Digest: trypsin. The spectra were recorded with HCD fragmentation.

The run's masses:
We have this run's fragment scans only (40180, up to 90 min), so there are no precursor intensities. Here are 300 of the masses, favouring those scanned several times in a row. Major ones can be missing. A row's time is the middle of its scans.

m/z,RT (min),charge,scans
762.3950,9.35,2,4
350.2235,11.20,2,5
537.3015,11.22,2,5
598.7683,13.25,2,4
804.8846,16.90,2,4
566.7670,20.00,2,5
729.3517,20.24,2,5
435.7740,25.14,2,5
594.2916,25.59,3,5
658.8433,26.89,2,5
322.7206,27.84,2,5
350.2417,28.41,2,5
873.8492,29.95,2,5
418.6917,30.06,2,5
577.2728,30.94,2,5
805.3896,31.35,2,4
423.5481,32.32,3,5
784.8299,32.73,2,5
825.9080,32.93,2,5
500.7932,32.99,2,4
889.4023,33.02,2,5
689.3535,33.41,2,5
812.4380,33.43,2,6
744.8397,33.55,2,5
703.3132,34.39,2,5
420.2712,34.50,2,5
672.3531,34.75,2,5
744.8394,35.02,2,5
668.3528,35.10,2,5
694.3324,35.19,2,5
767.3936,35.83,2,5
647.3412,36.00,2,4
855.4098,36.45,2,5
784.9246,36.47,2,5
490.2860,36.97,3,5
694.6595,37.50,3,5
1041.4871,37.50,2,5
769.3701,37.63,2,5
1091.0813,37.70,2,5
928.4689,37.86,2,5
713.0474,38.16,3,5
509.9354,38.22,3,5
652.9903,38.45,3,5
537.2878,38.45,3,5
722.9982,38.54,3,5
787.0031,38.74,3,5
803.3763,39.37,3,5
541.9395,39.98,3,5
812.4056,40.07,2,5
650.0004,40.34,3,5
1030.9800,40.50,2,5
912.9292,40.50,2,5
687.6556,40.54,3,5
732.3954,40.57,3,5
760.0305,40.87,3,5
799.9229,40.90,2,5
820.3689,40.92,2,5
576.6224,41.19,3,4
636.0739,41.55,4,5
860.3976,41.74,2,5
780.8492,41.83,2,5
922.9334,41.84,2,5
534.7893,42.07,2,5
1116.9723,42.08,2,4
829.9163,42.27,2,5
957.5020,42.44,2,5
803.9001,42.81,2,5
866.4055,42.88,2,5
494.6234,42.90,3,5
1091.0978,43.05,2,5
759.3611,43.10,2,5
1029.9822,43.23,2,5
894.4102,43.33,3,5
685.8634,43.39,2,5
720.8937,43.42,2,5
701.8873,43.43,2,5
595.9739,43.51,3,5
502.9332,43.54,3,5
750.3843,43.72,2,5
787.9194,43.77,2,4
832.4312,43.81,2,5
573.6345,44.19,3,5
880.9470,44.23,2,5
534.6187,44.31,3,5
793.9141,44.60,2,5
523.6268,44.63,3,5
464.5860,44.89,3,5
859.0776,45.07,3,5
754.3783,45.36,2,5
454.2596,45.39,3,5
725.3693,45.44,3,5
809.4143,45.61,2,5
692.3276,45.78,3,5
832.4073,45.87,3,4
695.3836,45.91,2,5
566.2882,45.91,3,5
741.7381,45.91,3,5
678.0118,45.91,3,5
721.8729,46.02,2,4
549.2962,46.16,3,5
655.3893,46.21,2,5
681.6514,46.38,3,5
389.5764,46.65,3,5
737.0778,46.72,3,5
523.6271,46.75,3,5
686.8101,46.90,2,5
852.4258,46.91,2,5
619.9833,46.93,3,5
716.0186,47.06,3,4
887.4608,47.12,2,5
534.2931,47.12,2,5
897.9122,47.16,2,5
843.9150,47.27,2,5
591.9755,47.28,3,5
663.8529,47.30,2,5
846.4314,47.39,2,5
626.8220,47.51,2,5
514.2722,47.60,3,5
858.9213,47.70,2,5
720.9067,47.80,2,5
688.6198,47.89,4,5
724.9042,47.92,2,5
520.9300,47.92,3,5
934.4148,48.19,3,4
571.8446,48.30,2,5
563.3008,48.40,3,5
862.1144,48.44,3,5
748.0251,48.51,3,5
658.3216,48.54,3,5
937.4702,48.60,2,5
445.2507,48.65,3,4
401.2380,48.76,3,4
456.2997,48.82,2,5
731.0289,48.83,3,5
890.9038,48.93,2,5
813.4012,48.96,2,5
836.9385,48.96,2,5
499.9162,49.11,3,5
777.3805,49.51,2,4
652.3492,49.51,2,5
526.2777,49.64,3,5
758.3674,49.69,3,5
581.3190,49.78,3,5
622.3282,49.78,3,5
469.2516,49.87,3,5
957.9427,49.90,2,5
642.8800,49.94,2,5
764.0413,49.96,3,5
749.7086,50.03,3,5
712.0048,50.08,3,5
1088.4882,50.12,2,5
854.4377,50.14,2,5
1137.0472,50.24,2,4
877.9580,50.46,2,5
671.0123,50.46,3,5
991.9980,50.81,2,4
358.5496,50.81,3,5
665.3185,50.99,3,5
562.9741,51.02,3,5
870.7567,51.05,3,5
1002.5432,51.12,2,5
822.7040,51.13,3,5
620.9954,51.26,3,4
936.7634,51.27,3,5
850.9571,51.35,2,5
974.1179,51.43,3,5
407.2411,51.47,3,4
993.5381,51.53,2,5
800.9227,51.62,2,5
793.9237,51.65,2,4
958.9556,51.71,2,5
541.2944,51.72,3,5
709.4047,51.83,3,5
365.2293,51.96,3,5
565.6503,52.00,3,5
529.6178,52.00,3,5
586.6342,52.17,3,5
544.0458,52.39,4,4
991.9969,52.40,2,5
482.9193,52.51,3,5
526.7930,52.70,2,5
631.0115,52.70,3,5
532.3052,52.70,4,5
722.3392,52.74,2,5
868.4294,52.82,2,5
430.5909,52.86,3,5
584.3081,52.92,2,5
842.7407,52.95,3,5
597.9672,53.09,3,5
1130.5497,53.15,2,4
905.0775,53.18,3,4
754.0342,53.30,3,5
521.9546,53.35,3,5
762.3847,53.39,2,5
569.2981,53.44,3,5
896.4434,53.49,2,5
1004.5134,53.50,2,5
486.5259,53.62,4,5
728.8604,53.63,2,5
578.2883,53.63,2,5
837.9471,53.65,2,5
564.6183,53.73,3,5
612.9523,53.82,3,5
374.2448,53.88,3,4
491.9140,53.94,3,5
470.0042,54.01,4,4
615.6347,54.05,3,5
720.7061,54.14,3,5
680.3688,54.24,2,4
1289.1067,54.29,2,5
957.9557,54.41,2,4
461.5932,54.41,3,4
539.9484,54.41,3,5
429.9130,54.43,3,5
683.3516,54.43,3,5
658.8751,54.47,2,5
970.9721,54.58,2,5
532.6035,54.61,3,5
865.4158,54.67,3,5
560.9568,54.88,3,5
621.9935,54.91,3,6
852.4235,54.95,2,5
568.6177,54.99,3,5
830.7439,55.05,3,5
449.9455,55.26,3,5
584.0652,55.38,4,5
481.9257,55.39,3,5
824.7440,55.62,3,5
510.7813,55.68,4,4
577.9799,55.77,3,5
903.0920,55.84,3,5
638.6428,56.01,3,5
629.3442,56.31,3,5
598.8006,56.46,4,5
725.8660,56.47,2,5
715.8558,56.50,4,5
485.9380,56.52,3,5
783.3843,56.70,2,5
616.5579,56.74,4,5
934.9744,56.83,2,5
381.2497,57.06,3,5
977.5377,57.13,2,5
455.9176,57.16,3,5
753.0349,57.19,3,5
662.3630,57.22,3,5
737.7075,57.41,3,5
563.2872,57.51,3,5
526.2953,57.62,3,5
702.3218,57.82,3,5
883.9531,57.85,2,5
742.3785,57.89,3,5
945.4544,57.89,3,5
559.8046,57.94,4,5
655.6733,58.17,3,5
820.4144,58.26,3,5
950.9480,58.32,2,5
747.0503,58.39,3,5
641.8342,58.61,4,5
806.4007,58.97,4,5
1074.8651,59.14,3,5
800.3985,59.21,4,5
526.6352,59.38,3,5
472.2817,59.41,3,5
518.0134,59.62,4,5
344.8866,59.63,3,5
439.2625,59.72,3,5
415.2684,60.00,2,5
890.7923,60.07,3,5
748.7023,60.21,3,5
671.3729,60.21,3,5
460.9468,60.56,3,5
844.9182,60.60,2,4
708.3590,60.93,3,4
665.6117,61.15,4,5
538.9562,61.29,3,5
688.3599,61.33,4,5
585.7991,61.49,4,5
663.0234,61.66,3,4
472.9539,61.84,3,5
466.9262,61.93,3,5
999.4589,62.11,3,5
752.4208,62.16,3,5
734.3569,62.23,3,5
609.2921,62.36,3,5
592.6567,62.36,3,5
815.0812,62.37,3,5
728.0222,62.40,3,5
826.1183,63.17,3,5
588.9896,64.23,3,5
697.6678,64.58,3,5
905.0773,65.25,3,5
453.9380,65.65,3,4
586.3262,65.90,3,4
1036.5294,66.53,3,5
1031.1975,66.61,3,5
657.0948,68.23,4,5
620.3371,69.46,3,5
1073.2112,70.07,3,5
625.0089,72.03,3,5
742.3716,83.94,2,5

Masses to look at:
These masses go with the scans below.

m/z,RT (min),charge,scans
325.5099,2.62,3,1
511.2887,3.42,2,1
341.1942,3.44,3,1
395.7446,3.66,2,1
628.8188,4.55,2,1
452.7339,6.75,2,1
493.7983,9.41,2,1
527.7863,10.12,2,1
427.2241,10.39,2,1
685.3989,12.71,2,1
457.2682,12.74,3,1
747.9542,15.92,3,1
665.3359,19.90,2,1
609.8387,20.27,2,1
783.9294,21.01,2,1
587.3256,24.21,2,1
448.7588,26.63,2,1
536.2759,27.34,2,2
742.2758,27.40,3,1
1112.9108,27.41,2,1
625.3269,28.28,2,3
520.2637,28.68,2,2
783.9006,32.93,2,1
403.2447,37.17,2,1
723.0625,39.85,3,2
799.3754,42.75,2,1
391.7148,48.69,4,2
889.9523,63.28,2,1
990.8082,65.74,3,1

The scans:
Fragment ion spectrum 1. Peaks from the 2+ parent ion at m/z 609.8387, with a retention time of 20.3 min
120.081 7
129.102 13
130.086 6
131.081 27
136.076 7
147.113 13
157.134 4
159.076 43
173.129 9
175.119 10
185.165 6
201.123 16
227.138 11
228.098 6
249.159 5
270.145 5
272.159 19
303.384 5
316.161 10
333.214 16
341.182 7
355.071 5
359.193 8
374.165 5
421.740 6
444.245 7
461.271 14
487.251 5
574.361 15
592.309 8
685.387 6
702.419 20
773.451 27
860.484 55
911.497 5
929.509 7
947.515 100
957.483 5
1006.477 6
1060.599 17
Candidates:
  SALSSAQIQSVK: 99%
Matched peaks:
129.102  y1-H2O
130.086  y1-NH3
131.081  a2
147.113  y1
159.076  b2
173.129  int LS-CO
201.123  int LS
272.159  b3
333.214  y3
341.182  b4-H2O
359.193  b4
374.165  int SSAQ
421.740  y8-H2O 2+
444.245  y4-NH3
461.271  y4
574.361  y5
685.387  y6-NH3
702.419  y6
773.451  y7
860.484  y8
929.509  y9-H2O
947.515  y9
1060.599  y10

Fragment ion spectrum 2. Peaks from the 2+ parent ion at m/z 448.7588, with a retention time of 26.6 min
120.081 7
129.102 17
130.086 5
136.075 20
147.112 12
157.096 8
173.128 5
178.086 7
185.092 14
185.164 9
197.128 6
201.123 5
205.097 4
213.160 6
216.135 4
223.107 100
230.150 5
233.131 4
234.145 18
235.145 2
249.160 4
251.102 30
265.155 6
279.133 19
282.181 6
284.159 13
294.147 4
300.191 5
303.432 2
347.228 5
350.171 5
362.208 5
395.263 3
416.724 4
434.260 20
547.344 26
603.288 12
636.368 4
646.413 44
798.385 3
Candidates:
  SYVISISK: 99%
Matched peaks:
129.102  y1-H2O
130.086  y1-NH3
136.075  imm. Y
147.112  y1
173.128  int IS-CO
185.164  int VI-CO
201.123  int IS
213.160  int VI
216.135  y2-H2O
223.107  a2
234.145  y2
251.102  b2
282.181  int VIS-H2O
300.191  int VIS
347.228  y3
350.171  b3
434.260  y4
547.344  y5
646.413  y6

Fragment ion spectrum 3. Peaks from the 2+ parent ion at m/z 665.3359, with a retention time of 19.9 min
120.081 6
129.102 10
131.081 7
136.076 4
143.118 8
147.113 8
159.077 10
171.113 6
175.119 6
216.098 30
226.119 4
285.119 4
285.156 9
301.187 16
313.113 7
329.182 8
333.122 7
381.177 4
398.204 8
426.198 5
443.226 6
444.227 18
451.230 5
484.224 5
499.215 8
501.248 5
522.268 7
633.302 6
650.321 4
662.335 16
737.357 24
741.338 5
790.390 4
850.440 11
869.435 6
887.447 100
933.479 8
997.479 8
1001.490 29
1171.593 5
Candidates:
  SAGLNPQGTDLEK: 99%
Matched peaks:
129.102  y1-H2O
131.081  a2
143.118  int GL-CO
147.113  y1
159.077  b2
171.113  int GL
216.098  b3
226.119  int PQ
285.156  int GLN
301.187  a4
329.182  b4
426.198  b5-NH3
443.226  b5
444.227  y8 2+
499.215  int PQGTD
501.248  y9 2+
522.268  b6-H2O
650.321  b7-H2O
662.335  y6
790.390  y7
869.435  y8-H2O
887.447  y8
1001.490  y9
1171.593  y11
Likely co-fragmented peptide: M[+15.9949]GQM[+15.9949]ISQAFER (2+, m/z 665.30): y1 175.119, b3 333.122, y3 451.230, y6 737.357, y7 850.440, y8 997.479

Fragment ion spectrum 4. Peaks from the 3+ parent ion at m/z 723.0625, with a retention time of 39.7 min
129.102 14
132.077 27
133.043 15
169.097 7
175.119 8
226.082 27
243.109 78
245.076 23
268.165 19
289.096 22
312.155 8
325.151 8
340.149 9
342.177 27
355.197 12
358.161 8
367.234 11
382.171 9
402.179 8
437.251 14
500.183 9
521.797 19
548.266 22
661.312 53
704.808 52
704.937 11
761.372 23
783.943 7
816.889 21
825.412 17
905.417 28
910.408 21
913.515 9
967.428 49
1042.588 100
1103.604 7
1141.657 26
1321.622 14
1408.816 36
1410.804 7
Candidates:
  NQVSTASAPAVVPSGDKIGVAAK: 90%
Matched peaks:
129.102  y1-H2O
226.082  b2-NH3
243.109  b2
268.165  int PAV
325.151  b3-NH3
342.177  b3
367.234  int PAVV
521.797  y11 2+
783.943  y17 2+
1042.588  y11
1141.657  y12
1408.816  y15

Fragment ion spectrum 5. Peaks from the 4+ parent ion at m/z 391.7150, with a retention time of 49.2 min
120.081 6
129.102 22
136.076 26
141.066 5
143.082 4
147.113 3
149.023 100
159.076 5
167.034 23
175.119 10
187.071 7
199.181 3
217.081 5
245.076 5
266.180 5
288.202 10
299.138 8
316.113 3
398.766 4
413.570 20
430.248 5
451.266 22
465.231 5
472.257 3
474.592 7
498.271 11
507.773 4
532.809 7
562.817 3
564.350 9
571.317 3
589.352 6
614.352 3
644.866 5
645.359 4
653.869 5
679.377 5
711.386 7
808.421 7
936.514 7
Candidates:
  AADELKKEDIYIR: 99%
Matched peaks:
136.076  imm. Y
143.082  b2
175.119  y1
288.202  y2
316.113  int ADE
451.266  y3
474.592  y11 3+
498.271  y12 3+
532.809  y8 2+
564.350  y4
589.352  y9 2+
644.866  y10-H2O 2+
645.359  y10-NH3 2+
653.869  y10 2+
679.377  y5
711.386  y11 2+
808.421  y6
936.514  y7

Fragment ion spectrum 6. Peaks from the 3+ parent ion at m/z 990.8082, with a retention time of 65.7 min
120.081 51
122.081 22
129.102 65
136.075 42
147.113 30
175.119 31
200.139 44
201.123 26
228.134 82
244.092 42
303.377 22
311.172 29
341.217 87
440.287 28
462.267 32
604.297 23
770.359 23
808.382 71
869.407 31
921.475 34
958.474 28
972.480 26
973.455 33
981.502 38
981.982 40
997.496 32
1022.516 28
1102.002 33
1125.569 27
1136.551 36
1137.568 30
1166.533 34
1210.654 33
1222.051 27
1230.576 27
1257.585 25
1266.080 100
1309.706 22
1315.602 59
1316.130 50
Candidates:
  NLLVAQEEQNAESFTEAVKEYDSISR: 90%
Matched peaks:
120.081  imm. F
136.075  imm. Y
175.119  y1
200.139  a2
201.123  int SI
228.134  b2
341.217  b3
440.287  b4
462.267  y4
869.407  y7
973.455  y17 2+
997.496  y8
1102.002  y19 2+
1166.533  y20 2+
1222.051  y21-NH3 2+
1230.576  y21 2+
1257.585  y22-NH3 2+
1266.080  y22 2+
1315.602  y23 2+

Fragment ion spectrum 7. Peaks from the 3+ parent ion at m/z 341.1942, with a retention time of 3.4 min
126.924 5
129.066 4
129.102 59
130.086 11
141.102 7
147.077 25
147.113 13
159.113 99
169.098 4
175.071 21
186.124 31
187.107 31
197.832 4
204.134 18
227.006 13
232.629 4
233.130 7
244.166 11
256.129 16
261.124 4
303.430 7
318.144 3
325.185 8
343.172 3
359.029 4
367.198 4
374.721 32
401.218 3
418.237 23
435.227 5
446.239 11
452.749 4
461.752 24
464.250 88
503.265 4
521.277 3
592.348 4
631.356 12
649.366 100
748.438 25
Candidates:
  VSSVGKPYGK: 99%
Matched peaks:
129.102  y1-H2O
130.086  y1-NH3
147.077  int SS-CO
147.113  y1
159.113  a2
169.098  b2-H2O
175.071  int SS
186.124  y2-H2O
187.107  b2
204.134  y2
232.629  y4 2+
233.130  int PY-CO
256.129  b3-H2O
261.124  int PY
318.144  int PYG
325.185  y6 2+
367.198  y3
374.721  y7 2+
418.237  y8 2+
446.239  y4-H2O
452.749  y9-H2O 2+
461.752  y9 2+
464.250  y4
592.348  y5
649.366  y6
748.438  y7

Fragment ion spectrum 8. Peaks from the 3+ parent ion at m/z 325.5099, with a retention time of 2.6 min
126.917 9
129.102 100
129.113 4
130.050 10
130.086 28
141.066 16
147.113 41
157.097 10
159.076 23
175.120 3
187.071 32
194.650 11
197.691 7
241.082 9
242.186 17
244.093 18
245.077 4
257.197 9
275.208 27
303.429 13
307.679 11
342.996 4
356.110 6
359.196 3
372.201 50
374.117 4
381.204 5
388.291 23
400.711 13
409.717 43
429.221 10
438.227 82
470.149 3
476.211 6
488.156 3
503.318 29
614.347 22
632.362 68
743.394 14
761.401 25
Candidates:
  VGGEEDLKK: 99%
Matched peaks:
129.102  a2
130.086  y1-NH3
147.113  y1
157.097  b2
159.076  int GE-CO
187.071  int GE
194.650  y3 2+
242.186  int LK
244.093  int GGE
245.077  int ED
257.197  y2-H2O
275.208  y2
307.679  y5-H2O 2+
356.110  int EED-H2O
372.201  y6-H2O 2+
374.117  int EED
381.204  y6 2+
388.291  y3
400.711  y7-H2O 2+
409.717  y7 2+
429.221  y8-H2O 2+
438.227  y8 2+
503.318  y4
614.347  y5-H2O
632.362  y5
743.394  y6-H2O
761.401  y6

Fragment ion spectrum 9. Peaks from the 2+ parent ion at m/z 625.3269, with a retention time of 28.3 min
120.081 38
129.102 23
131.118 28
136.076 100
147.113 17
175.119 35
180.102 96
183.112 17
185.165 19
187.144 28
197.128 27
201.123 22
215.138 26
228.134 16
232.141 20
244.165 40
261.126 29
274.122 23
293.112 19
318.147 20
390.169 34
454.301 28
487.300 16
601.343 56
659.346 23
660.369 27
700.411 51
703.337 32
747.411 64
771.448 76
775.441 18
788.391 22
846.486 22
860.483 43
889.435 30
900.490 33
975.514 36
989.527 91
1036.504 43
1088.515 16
Candidates:
  IM[+15.9949]ELSGVEVTR: 99%
Matched peaks:
175.119  y1
197.128  b2-CH4SO
261.126  b2
390.169  b3
660.369  y6
860.483  y8
989.527  y9

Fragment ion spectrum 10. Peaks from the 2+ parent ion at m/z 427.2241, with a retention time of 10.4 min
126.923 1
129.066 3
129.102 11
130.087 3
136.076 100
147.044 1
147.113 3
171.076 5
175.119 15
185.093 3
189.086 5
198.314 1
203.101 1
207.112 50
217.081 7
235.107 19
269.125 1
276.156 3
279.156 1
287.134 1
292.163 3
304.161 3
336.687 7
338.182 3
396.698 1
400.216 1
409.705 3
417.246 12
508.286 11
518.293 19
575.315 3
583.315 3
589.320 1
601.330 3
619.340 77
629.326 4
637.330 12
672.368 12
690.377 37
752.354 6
Candidates:
  YATTLER: 99%
Matched peaks:
136.076  imm. Y
175.119  y1
185.093  int TT-H2O
203.101  int TT
207.112  a2
235.107  b2
287.134  y2-NH3
304.161  y2
336.687  y6-H2O 2+
400.216  y3-NH3
417.246  y3
518.293  y4
601.330  y5-H2O
619.340  y5
672.368  y6-H2O
690.377  y6

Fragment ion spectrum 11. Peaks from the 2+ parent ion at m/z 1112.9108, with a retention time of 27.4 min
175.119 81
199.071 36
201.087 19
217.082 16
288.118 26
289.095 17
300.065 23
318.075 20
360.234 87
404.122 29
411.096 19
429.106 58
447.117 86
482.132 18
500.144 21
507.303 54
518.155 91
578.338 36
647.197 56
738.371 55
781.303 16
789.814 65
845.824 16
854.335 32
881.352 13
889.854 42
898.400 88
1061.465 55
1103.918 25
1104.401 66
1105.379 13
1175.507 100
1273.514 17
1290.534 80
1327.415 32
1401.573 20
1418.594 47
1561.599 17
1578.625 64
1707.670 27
Candidates:
  C[+39.9949]SSEAEC[+57.0215]QDNYC[+57.0215]C[+57.0215]AFGKR: 70%
Matched peaks:
175.119  y1
199.071  int SE-H2O
201.087  int EA
217.082  int SE
288.118  int SEA
289.095  int C[+57.0215]Q
300.065  b3-H2O
318.075  b3
360.234  y3
404.122  int C[+57.0215]QD
429.106  b4-H2O
447.117  b4
500.144  b5-H2O
507.303  y4
518.155  b5
578.338  y5
647.197  b6
738.371  y6
781.303  y12-NH3 2+
789.814  y12 2+
845.824  y13-NH3 2+
854.335  y13 2+
889.854  y14 2+
898.400  y7
1061.465  y8
1104.401  parent-NH3 2+
1175.507  y9
1273.514  y10-NH3
1290.534  y10
1327.415  b11
1401.573  y11-NH3
1418.594  y11
1561.599  y12-NH3
1578.625  y12
1707.670  y13

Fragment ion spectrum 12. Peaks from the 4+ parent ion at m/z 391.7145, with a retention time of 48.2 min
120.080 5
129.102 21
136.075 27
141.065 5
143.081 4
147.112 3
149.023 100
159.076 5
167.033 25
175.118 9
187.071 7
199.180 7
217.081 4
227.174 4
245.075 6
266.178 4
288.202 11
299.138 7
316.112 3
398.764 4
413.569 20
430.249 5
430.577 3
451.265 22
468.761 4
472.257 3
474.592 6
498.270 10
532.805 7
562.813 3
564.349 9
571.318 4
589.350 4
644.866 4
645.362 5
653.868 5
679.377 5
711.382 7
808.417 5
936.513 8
The same precursor as scan 5. Shared peaks include that scan's y6, y7, y8 2+, y9 2+, y10 2+, y11 2+, y11 3+ and y12 3+.
Candidates:
  AADELKKEDIYIR: 99%
Matched peaks:
136.075  imm. Y
143.081  b2
175.118  y1
288.202  y2
316.112  int ADE
451.265  y3
468.761  y7 2+
474.592  y11 3+
498.270  y12 3+
532.805  y8 2+
564.349  y4
589.350  y9 2+
644.866  y10-H2O 2+
645.362  y10-NH3 2+
653.868  y10 2+
679.377  y5
711.382  y11 2+
808.417  y6
936.513  y7

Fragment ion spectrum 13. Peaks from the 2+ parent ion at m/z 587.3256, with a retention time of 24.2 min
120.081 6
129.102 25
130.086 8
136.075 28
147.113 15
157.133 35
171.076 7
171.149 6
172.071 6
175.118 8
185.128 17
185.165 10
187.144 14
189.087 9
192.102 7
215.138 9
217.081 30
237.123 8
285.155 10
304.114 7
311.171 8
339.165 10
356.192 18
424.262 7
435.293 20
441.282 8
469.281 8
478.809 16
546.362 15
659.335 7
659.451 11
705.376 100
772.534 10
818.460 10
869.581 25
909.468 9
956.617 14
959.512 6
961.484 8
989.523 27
Candidates:
  ALGNIPSSSISK: 90%
Matched peaks:
129.102  y1-H2O
130.086  y1-NH3
147.113  y1
157.133  a2
172.071  int GN
185.128  b2
285.155  int LGN
339.165  b4-NH3
356.192  b4
705.376  y7
818.460  y8
989.523  y10
Likely co-fragmented peptide: TDSPLLTGLKK (2+, m/z 586.85): b2 217.081, b3 304.114, y5 546.362, y8 869.581, y9 956.617

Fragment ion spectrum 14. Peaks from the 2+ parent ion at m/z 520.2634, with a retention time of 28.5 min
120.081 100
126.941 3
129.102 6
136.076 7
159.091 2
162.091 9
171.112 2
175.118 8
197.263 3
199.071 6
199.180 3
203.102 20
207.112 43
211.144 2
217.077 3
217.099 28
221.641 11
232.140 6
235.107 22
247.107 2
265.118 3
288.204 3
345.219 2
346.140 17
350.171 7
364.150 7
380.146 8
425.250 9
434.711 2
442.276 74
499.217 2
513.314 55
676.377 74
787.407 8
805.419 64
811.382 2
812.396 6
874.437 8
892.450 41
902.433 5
Candidates:
  FSEYAPLGR: 99%
Matched peaks:
120.081  imm. F
136.076  imm. Y
171.112  int LG
175.118  y1
207.112  a2
211.144  int PL
217.099  b2-H2O
221.641  y4 2+
232.140  y2
235.107  b2
346.140  b3-H2O
364.150  b3
380.146  int SEY
425.250  y4-NH3
442.276  y4
513.314  y5
676.377  y6
787.407  y7-H2O
805.419  y7
874.437  y8-H2O
892.450  y8

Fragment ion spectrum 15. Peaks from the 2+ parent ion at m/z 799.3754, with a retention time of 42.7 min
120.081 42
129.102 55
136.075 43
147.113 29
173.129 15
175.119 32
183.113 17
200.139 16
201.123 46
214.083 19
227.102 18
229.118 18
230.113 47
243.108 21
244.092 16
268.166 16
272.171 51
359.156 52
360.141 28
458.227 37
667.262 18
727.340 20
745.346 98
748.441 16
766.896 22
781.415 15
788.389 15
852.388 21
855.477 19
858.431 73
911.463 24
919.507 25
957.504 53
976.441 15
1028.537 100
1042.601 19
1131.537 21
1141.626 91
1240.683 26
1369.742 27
Candidates:
  DIN[+0.9840]EM[+15.9949]TESIYIPR: 30%
Matched peaks:
136.075  imm. Y
175.119  y1
201.123  a2
229.118  b2
272.171  y2
748.441  y6

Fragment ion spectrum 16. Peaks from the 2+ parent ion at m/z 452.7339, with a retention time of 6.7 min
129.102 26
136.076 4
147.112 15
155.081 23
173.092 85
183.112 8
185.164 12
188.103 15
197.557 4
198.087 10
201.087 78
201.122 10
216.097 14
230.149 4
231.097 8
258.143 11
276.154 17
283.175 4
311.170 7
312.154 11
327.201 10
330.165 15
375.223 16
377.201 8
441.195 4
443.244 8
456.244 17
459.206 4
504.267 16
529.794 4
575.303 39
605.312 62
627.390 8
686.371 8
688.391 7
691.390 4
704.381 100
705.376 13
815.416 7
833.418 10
Candidates:
  AEVTEVEK: 99%
Matched peaks:
129.102  y1-H2O
147.112  y1
173.092  a2
183.112  int VT-H2O
201.087  b2
201.122  int VT
231.097  int TE
258.143  y2-H2O
276.154  y2
312.154  int EVT-H2O
330.165  int EVT
375.223  y3
459.206  int EVTE
504.267  y4
605.312  y5
686.371  y6-H2O
704.381  y6
815.416  y7-H2O
833.418  y7

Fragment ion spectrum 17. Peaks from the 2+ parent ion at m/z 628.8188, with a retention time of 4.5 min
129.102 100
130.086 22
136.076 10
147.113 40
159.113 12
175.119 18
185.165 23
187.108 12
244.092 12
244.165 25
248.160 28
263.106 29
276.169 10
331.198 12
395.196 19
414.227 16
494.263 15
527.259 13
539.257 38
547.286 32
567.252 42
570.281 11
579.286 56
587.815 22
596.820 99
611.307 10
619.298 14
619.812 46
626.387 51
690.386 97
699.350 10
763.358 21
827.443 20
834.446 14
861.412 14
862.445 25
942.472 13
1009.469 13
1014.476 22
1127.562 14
Candidates:
  VSQDHPVVM[+15.9949]TK: 99%
Matched peaks:
129.102  y1-H2O
130.086  y1-NH3
147.113  y1
159.113  a2
187.108  b2
244.092  int QD
248.160  y2
331.198  y3-CH4SO
395.196  y3
414.227  y7 2+
494.263  y4
527.259  y9-NH3 2+
539.257  a5
547.286  y10-CH4SO 2+
567.252  b5
570.281  y10-H2O 2+
579.286  y10 2+
596.820  parent-CH4SO 2+
619.812  parent-H2O 2+
626.387  y6-CH4SO
690.386  y6
827.443  y7
834.446  a8
862.445  b8
942.472  y8
1009.469  b9

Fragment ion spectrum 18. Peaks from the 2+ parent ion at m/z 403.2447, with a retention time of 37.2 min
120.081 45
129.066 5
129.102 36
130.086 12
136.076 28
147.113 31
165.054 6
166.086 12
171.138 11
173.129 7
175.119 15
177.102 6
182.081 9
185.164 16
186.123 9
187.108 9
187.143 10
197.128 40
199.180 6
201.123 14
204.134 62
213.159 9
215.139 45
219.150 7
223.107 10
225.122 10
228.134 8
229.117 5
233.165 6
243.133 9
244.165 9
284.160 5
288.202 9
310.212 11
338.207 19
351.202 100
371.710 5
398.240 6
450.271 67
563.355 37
Candidates:
  EILVFGK: 95%
Matched peaks:
120.081  imm. F
129.102  y1-H2O
130.086  y1-NH3
147.113  y1
185.164  int LV-CO
186.123  y2-H2O
187.108  y2-NH3
204.134  y2
213.159  int LV
215.139  a2
225.122  b2-H2O
243.133  b2
338.207  b3-H2O
351.202  y3
450.271  y4
563.355  y5

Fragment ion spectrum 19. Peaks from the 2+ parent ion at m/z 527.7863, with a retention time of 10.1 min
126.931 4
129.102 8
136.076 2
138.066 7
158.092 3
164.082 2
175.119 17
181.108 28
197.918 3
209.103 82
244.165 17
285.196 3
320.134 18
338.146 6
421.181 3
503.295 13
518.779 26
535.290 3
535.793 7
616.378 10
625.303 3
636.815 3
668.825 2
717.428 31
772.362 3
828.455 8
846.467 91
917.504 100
Candidates:
  HAETISLQR: 99%
Matched peaks:
158.092  y1-NH3
175.119  y1
181.108  a2
209.103  b2
320.134  b3-H2O
338.146  b3
421.181  b4-H2O
503.295  y4
518.779  parent-H2O 2+
616.378  y5
717.428  y6
828.455  y7-H2O
846.467  y7
917.504  y8

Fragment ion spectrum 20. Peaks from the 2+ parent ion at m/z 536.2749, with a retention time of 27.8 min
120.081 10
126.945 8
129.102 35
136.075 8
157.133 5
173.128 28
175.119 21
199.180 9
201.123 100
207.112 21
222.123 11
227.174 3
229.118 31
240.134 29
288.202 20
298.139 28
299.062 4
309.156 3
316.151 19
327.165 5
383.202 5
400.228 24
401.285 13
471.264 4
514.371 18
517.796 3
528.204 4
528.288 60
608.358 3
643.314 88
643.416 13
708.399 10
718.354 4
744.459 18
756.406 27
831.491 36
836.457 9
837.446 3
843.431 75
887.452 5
Candidates:
  DISIDGAPAGR: 99%
Matched peaks:
175.119  y1
201.123  a2
229.118  b2
240.134  int APA
298.139  b3-H2O
316.151  b3
383.202  y4-NH3
400.228  y4
471.264  y5
528.288  y6
643.314  y7
756.406  y8
843.431  y9

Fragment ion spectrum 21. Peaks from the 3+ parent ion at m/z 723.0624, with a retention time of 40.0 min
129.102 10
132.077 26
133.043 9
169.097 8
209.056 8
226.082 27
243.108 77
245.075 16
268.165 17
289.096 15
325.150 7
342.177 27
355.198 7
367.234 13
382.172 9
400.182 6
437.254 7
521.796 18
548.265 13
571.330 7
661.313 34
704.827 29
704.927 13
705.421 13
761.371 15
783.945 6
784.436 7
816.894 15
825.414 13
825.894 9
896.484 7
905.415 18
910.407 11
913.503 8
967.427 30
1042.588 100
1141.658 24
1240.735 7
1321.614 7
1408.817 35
The same precursor as scan 4 and at about the same time. Recurring here: that scan's b2, b3, y11, y11 2+, y12, y15 and y17 2+.
Candidates:
  NQVSTASAPAVVPSGDKIGVAAK: 90%
Matched peaks:
129.102  y1-H2O
169.097  int AP
226.082  b2-NH3
243.108  b2
268.165  int PAV
325.150  b3-NH3
342.177  b3
367.234  int PAVV
521.796  y11 2+
571.330  y12 2+
783.945  y17 2+
913.503  y20 2+
1042.588  y11
1141.658  y12
1240.735  y13
1408.817  y15

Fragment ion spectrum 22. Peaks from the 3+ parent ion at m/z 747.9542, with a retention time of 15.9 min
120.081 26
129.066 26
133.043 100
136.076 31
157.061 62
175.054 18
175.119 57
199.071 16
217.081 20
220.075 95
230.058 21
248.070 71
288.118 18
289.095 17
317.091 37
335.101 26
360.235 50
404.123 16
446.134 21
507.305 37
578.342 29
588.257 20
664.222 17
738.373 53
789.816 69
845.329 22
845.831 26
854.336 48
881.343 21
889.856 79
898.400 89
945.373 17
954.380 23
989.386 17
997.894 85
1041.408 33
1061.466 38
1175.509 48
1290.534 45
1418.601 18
Candidates:
  C[+57.0215]SSEAEC[+57.0215]QDNYC[+57.0215]C[+57.0215]AFGKR: 99%
Matched peaks:
120.081  imm. F
133.043  a1
136.076  imm. Y
175.119  y1
199.071  int SE-H2O
217.081  int SE
220.075  a2
230.058  b2-H2O
248.070  b2
288.118  int SEA
289.095  int C[+57.0215]Q
317.091  b3-H2O
335.101  b3
360.235  y3
404.123  int C[+57.0215]QD
446.134  b4-H2O
507.305  y4
578.342  y5
588.257  y9 2+
664.222  b6
738.373  y6
789.816  y12 2+
845.329  y13-H2O 2+
845.831  y13-NH3 2+
854.336  y13 2+
881.343  y14-NH3 2+
889.856  y14 2+
898.400  y7
945.373  y15-H2O 2+
954.380  y15 2+
989.386  y16-NH3 2+
997.894  y16 2+
1041.408  y17 2+
1061.466  y8
1175.509  y9
1290.534  y10
1418.601  y11

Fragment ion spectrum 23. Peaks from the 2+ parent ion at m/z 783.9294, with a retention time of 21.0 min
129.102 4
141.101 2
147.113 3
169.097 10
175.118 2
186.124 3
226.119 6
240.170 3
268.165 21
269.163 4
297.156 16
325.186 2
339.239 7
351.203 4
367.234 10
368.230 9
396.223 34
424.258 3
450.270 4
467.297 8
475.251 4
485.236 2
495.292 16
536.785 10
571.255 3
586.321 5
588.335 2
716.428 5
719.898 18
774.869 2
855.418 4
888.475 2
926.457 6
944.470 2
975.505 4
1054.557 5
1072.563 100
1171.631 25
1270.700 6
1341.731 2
Candidates:
  GAPAVVPSGDKIGEAAK: 99%
Matched peaks:
129.102  y1-H2O
141.101  int AP-CO
147.113  y1
169.097  int AP
226.119  b3
268.165  int PAV
269.163  a4
297.156  b4
367.234  int PAVV
368.230  a5
396.223  b5
467.297  a6
475.251  y5
485.236  int PSGDK
495.292  b6
536.785  y11 2+
586.321  y12 2+
588.335  y6
716.428  y7
719.898  y15 2+
888.475  y9
975.505  y10
1054.557  y11-H2O
1072.563  y11
1171.631  y12
1270.700  y13
1341.731  y14

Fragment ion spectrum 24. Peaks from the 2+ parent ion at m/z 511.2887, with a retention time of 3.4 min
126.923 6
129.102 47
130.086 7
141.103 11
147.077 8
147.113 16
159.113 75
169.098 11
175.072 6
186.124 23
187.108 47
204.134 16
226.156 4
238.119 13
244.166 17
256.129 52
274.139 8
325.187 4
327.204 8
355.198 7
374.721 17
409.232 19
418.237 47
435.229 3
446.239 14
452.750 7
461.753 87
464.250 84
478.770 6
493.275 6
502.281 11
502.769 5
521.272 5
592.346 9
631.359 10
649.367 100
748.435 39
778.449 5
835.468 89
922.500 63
The same neutral mass as scan 7, at another charge and at about the same time. Shared peaks include scan 7's y4, y5, y6, y6 2+, y7, y7 2+, y8 2+ and y9 2+.
Candidates:
  VSSVGKPYGK: 99%
Matched peaks:
129.102  y1-H2O
130.086  y1-NH3
147.077  int SS-CO
147.113  y1
159.113  a2
169.098  b2-H2O
175.072  int SS
186.124  y2-H2O
187.108  b2
204.134  y2
226.156  int KP
256.129  b3-H2O
274.139  b3
325.187  y6 2+
355.198  b4-H2O
374.721  y7 2+
409.232  y8-H2O 2+
418.237  y8 2+
446.239  y4-H2O
452.750  y9-H2O 2+
461.753  y9 2+
464.250  y4
502.281  parent-H2O 2+
502.769  parent-NH3 2+
592.346  y5
649.367  y6
748.435  y7
835.468  y8
922.500  y9

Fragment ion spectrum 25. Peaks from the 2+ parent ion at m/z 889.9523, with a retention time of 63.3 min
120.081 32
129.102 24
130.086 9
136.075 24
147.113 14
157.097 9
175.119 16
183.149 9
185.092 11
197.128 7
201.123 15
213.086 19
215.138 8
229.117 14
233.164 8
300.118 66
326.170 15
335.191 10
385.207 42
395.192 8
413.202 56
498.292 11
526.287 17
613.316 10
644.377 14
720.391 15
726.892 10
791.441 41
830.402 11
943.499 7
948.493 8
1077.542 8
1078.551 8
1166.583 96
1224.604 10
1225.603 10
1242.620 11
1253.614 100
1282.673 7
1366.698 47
Candidates:
  SPEVISPYDFPIGTTR: 75%
Matched peaks:
120.081  imm. F
136.075  imm. Y
157.097  a2
175.119  y1
185.092  b2
201.123  int IS
229.117  int EV
326.170  int PEV
385.207  a4
395.192  b4-H2O
413.202  b4
498.292  a5
526.287  b5
613.316  b6
644.377  y6
791.441  y7
1166.583  y10
1253.614  y11
1366.698  y12

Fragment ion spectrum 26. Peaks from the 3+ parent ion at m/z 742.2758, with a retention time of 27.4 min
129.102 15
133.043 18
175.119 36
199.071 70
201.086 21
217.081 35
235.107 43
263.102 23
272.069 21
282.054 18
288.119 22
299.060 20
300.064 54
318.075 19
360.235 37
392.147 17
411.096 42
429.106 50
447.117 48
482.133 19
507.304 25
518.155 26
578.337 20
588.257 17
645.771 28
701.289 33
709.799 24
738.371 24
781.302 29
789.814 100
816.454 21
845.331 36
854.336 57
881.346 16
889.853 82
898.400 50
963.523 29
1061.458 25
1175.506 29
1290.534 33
Relative to scan 22, this peptide measures about 17.04 Da lighter. Shared peaks include scan 22's y7, y8, y9, y9 2+, y10, y12 2+, y13 2+ and y14 2+. Moved by the same mass: that scan's b3 to 318.075.
Candidates:
  C[+39.9949]SSEAEC[+57.0215]QDNYC[+57.0215]C[+57.0215]AFGKR: 70%
Matched peaks:
133.043  imm. C(cam)
175.119  y1
199.071  int SE-H2O
201.086  int EA
217.081  int SE
288.119  int SEA
300.064  b3-H2O
318.075  b3
360.235  y3
429.106  b4-H2O
447.117  b4
507.304  y4
518.155  b5
578.337  y5
588.257  y9 2+
645.771  y10 2+
701.289  y11-NH3 2+
709.799  y11 2+
738.371  y6
781.302  y12-NH3 2+
789.814  y12 2+
845.331  y13-H2O 2+
854.336  y13 2+
881.346  y14-NH3 2+
889.853  y14 2+
898.400  y7
1061.458  y8
1175.506  y9
1290.534  y10

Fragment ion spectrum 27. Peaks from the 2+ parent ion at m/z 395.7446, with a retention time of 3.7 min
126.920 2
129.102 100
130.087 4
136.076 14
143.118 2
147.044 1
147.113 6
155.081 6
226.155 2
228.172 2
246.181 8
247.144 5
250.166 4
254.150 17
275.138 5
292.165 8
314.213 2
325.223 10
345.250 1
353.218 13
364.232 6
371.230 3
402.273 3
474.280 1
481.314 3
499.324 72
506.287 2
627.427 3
Candidates:
  YKPGVVK: 99%
Matched peaks:
129.102  y1-H2O
130.087  y1-NH3
136.076  imm. Y
147.113  y1
155.081  int PG
226.155  int KP
228.172  y2-H2O
246.181  y2
250.166  y5 2+
254.150  int PGV
275.138  b2-NH3
292.165  b2
314.213  y6 2+
345.250  y3
353.218  int PGVV
402.273  y4
499.324  y5

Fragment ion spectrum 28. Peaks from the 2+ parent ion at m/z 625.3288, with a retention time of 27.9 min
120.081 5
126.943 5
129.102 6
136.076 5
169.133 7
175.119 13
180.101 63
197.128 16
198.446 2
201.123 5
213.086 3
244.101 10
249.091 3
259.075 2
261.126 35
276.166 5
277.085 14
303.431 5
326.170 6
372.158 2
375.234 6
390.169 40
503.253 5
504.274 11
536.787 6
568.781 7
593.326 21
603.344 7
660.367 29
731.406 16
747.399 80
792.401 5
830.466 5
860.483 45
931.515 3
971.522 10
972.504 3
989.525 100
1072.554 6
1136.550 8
Same precursor as scan 9 and at about the same time. Shared peaks include scan 9's b2, b3, y1, y6, y8 and y9.
Candidates:
  IM[+15.9949]ELSGVEVTR: 99%
Matched peaks:
175.119  y1
197.128  b2-CH4SO
201.123  int LS
249.091  int M[+15.9949]E-CO
259.075  int M[+15.9949]E-H2O
261.126  b2
276.166  y2
277.085  int M[+15.9949]E
326.170  b3-CH4SO
372.158  b3-H2O
375.234  y3
390.169  b3
503.253  b4
504.274  y4
536.787  y10-CH4SO 2+
568.781  y10 2+
593.326  parent-CH4SO 2+
603.344  y5
660.367  y6
747.399  y7
860.483  y8
971.522  y9-H2O
972.504  y9-NH3
989.525  y9
1136.550  y10

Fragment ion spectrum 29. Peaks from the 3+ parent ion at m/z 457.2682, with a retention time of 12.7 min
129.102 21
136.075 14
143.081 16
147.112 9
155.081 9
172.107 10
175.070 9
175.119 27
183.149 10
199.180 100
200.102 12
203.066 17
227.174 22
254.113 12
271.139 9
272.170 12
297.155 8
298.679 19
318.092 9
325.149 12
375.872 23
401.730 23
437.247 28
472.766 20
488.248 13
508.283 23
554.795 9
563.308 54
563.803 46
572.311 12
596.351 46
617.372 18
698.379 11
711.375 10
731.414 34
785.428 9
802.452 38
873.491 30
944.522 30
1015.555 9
Candidates:
  LIQAAAANSNLKR: 99%
Matched peaks:
143.081  int AA
172.107  int QA-CO
175.119  y1
199.180  a2
200.102  int QA
227.174  b2
271.139  int QAA
401.730  y7 2+
437.247  y8 2+
472.766  y9 2+
508.283  y10 2+
563.308  y11-H2O 2+
563.803  y11-NH3 2+
572.311  y11 2+
617.372  y5
731.414  y6
785.428  y7-NH3
802.452  y7
873.491  y8
944.522  y9
1015.555  y10

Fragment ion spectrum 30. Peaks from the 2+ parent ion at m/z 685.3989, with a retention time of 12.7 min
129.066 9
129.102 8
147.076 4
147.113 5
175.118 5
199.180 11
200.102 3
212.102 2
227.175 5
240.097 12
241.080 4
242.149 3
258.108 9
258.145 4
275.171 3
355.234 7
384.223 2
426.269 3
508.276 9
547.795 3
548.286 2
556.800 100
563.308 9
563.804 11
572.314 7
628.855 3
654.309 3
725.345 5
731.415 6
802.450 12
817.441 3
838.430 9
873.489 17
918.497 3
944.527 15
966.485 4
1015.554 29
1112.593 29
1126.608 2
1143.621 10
The same neutral mass as scan 29, in a different charge state and at about the same time. Shared peaks include that scan's b2, y1, y6, y7, y8, y9, y10 and y11 2+.
Candidates:
  LIQAAAANSNLKR: 99%
Matched peaks:
175.118  y1
199.180  a2
200.102  int QA
227.175  b2
242.149  int IQ
355.234  b3
384.223  int IQAA
426.269  b4
563.308  y11-H2O 2+
563.804  y11-NH3 2+
572.314  y11 2+
628.855  y12 2+
731.415  y6
802.450  y7
873.489  y8
944.527  y9
1015.554  y10
1143.621  y11

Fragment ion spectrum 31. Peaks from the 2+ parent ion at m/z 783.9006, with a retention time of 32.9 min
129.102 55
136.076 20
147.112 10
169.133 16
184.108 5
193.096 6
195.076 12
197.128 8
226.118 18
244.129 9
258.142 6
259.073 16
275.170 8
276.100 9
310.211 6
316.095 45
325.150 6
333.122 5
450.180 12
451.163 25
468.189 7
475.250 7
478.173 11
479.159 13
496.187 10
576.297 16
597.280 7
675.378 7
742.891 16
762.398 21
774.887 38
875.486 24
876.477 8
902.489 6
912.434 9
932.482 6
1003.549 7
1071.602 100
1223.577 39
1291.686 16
Candidates:
  QM[+15.9949]GYPVLSVTAEQK: 90%
Matched peaks:
129.102  y1-H2O
136.076  imm. Y
147.112  y1
169.133  int PV-CO
197.128  int PV
258.142  y2-NH3
259.073  b2-NH3
275.170  y2
276.100  b2
310.211  int PVL
316.095  b3-NH3
333.122  b3
468.189  a4
475.250  y4
478.173  b4-H2O
479.159  b4-NH3
496.187  b4
576.297  y5
762.398  y7
774.887  parent-H2O 2+
875.486  y8
1071.602  y10
1291.686  y12

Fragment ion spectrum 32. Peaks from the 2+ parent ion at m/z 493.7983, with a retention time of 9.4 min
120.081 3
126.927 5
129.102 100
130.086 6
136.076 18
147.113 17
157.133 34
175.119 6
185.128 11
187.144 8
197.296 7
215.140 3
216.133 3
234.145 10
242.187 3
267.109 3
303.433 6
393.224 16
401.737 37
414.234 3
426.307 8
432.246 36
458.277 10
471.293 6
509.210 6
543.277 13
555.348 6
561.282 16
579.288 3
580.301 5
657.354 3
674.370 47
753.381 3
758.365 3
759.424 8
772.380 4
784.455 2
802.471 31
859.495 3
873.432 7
Candidates:
  ALKIEPTSK: 99%
Matched peaks:
129.102  y1-H2O
130.086  y1-NH3
147.113  y1
157.133  a2
185.128  b2
216.133  y2-H2O
234.145  y2
242.187  int LK
393.224  y7-NH3 2+
401.737  y7 2+
414.234  y4-H2O
426.307  b4
432.246  y4
458.277  y8 2+
543.277  y5-H2O
555.348  b5
561.282  y5
657.354  y6-NH3
674.370  y6
784.455  y7-H2O
802.471  y7

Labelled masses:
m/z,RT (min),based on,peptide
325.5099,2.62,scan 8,VGGEEDLKK
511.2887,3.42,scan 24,VSSVGKPYGK
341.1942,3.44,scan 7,VSSVGKPYGK
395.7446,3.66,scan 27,YKPGVVK
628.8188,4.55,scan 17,VSQDHPVVM[+15.9949]TK
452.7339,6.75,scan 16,AEVTEVEK
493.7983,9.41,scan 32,ALKIEPTSK
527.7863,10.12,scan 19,HAETISLQR
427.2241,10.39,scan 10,YATTLER
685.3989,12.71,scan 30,LIQAAAANSNLKR
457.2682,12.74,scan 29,LIQAAAANSNLKR
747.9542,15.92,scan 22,C[+57.0215]SSEAEC[+57.0215]QDNYC[+57.0215]C[+57.0215]AFGKR
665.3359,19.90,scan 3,SAGLNPQGTDLEK
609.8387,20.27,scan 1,SALSSAQIQSVK
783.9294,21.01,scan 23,GAPAVVPSGDKIGEAAK
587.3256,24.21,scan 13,ALGNIPSSSISK
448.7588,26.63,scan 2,SYVISISK
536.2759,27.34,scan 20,DISIDGAPAGR
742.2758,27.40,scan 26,C[+39.9949]SSEAEC[+57.0215]QDNYC[+57.0215]C[+57.0215]AFGKR (uncertain)
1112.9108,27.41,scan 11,C[+39.9949]SSEAEC[+57.0215]QDNYC[+57.0215]C[+57.0215]AFGKR (uncertain)
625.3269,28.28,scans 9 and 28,IM[+15.9949]ELSGVEVTR
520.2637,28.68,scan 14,FSEYAPLGR
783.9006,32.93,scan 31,QM[+15.9949]GYPVLSVTAEQK
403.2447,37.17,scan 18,EILVFGK
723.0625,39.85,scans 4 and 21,NQVSTASAPAVVPSGDKIGVAAK
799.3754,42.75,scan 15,DIN[+0.9840]EM[+15.9949]TESIYIPR (only a guess)
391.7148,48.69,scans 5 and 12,AADELKKEDIYIR
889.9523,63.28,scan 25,SPEVISPYDFPIGTTR (uncertain)
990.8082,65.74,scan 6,NLLVAQEEQNAESFTEAVKEYDSISR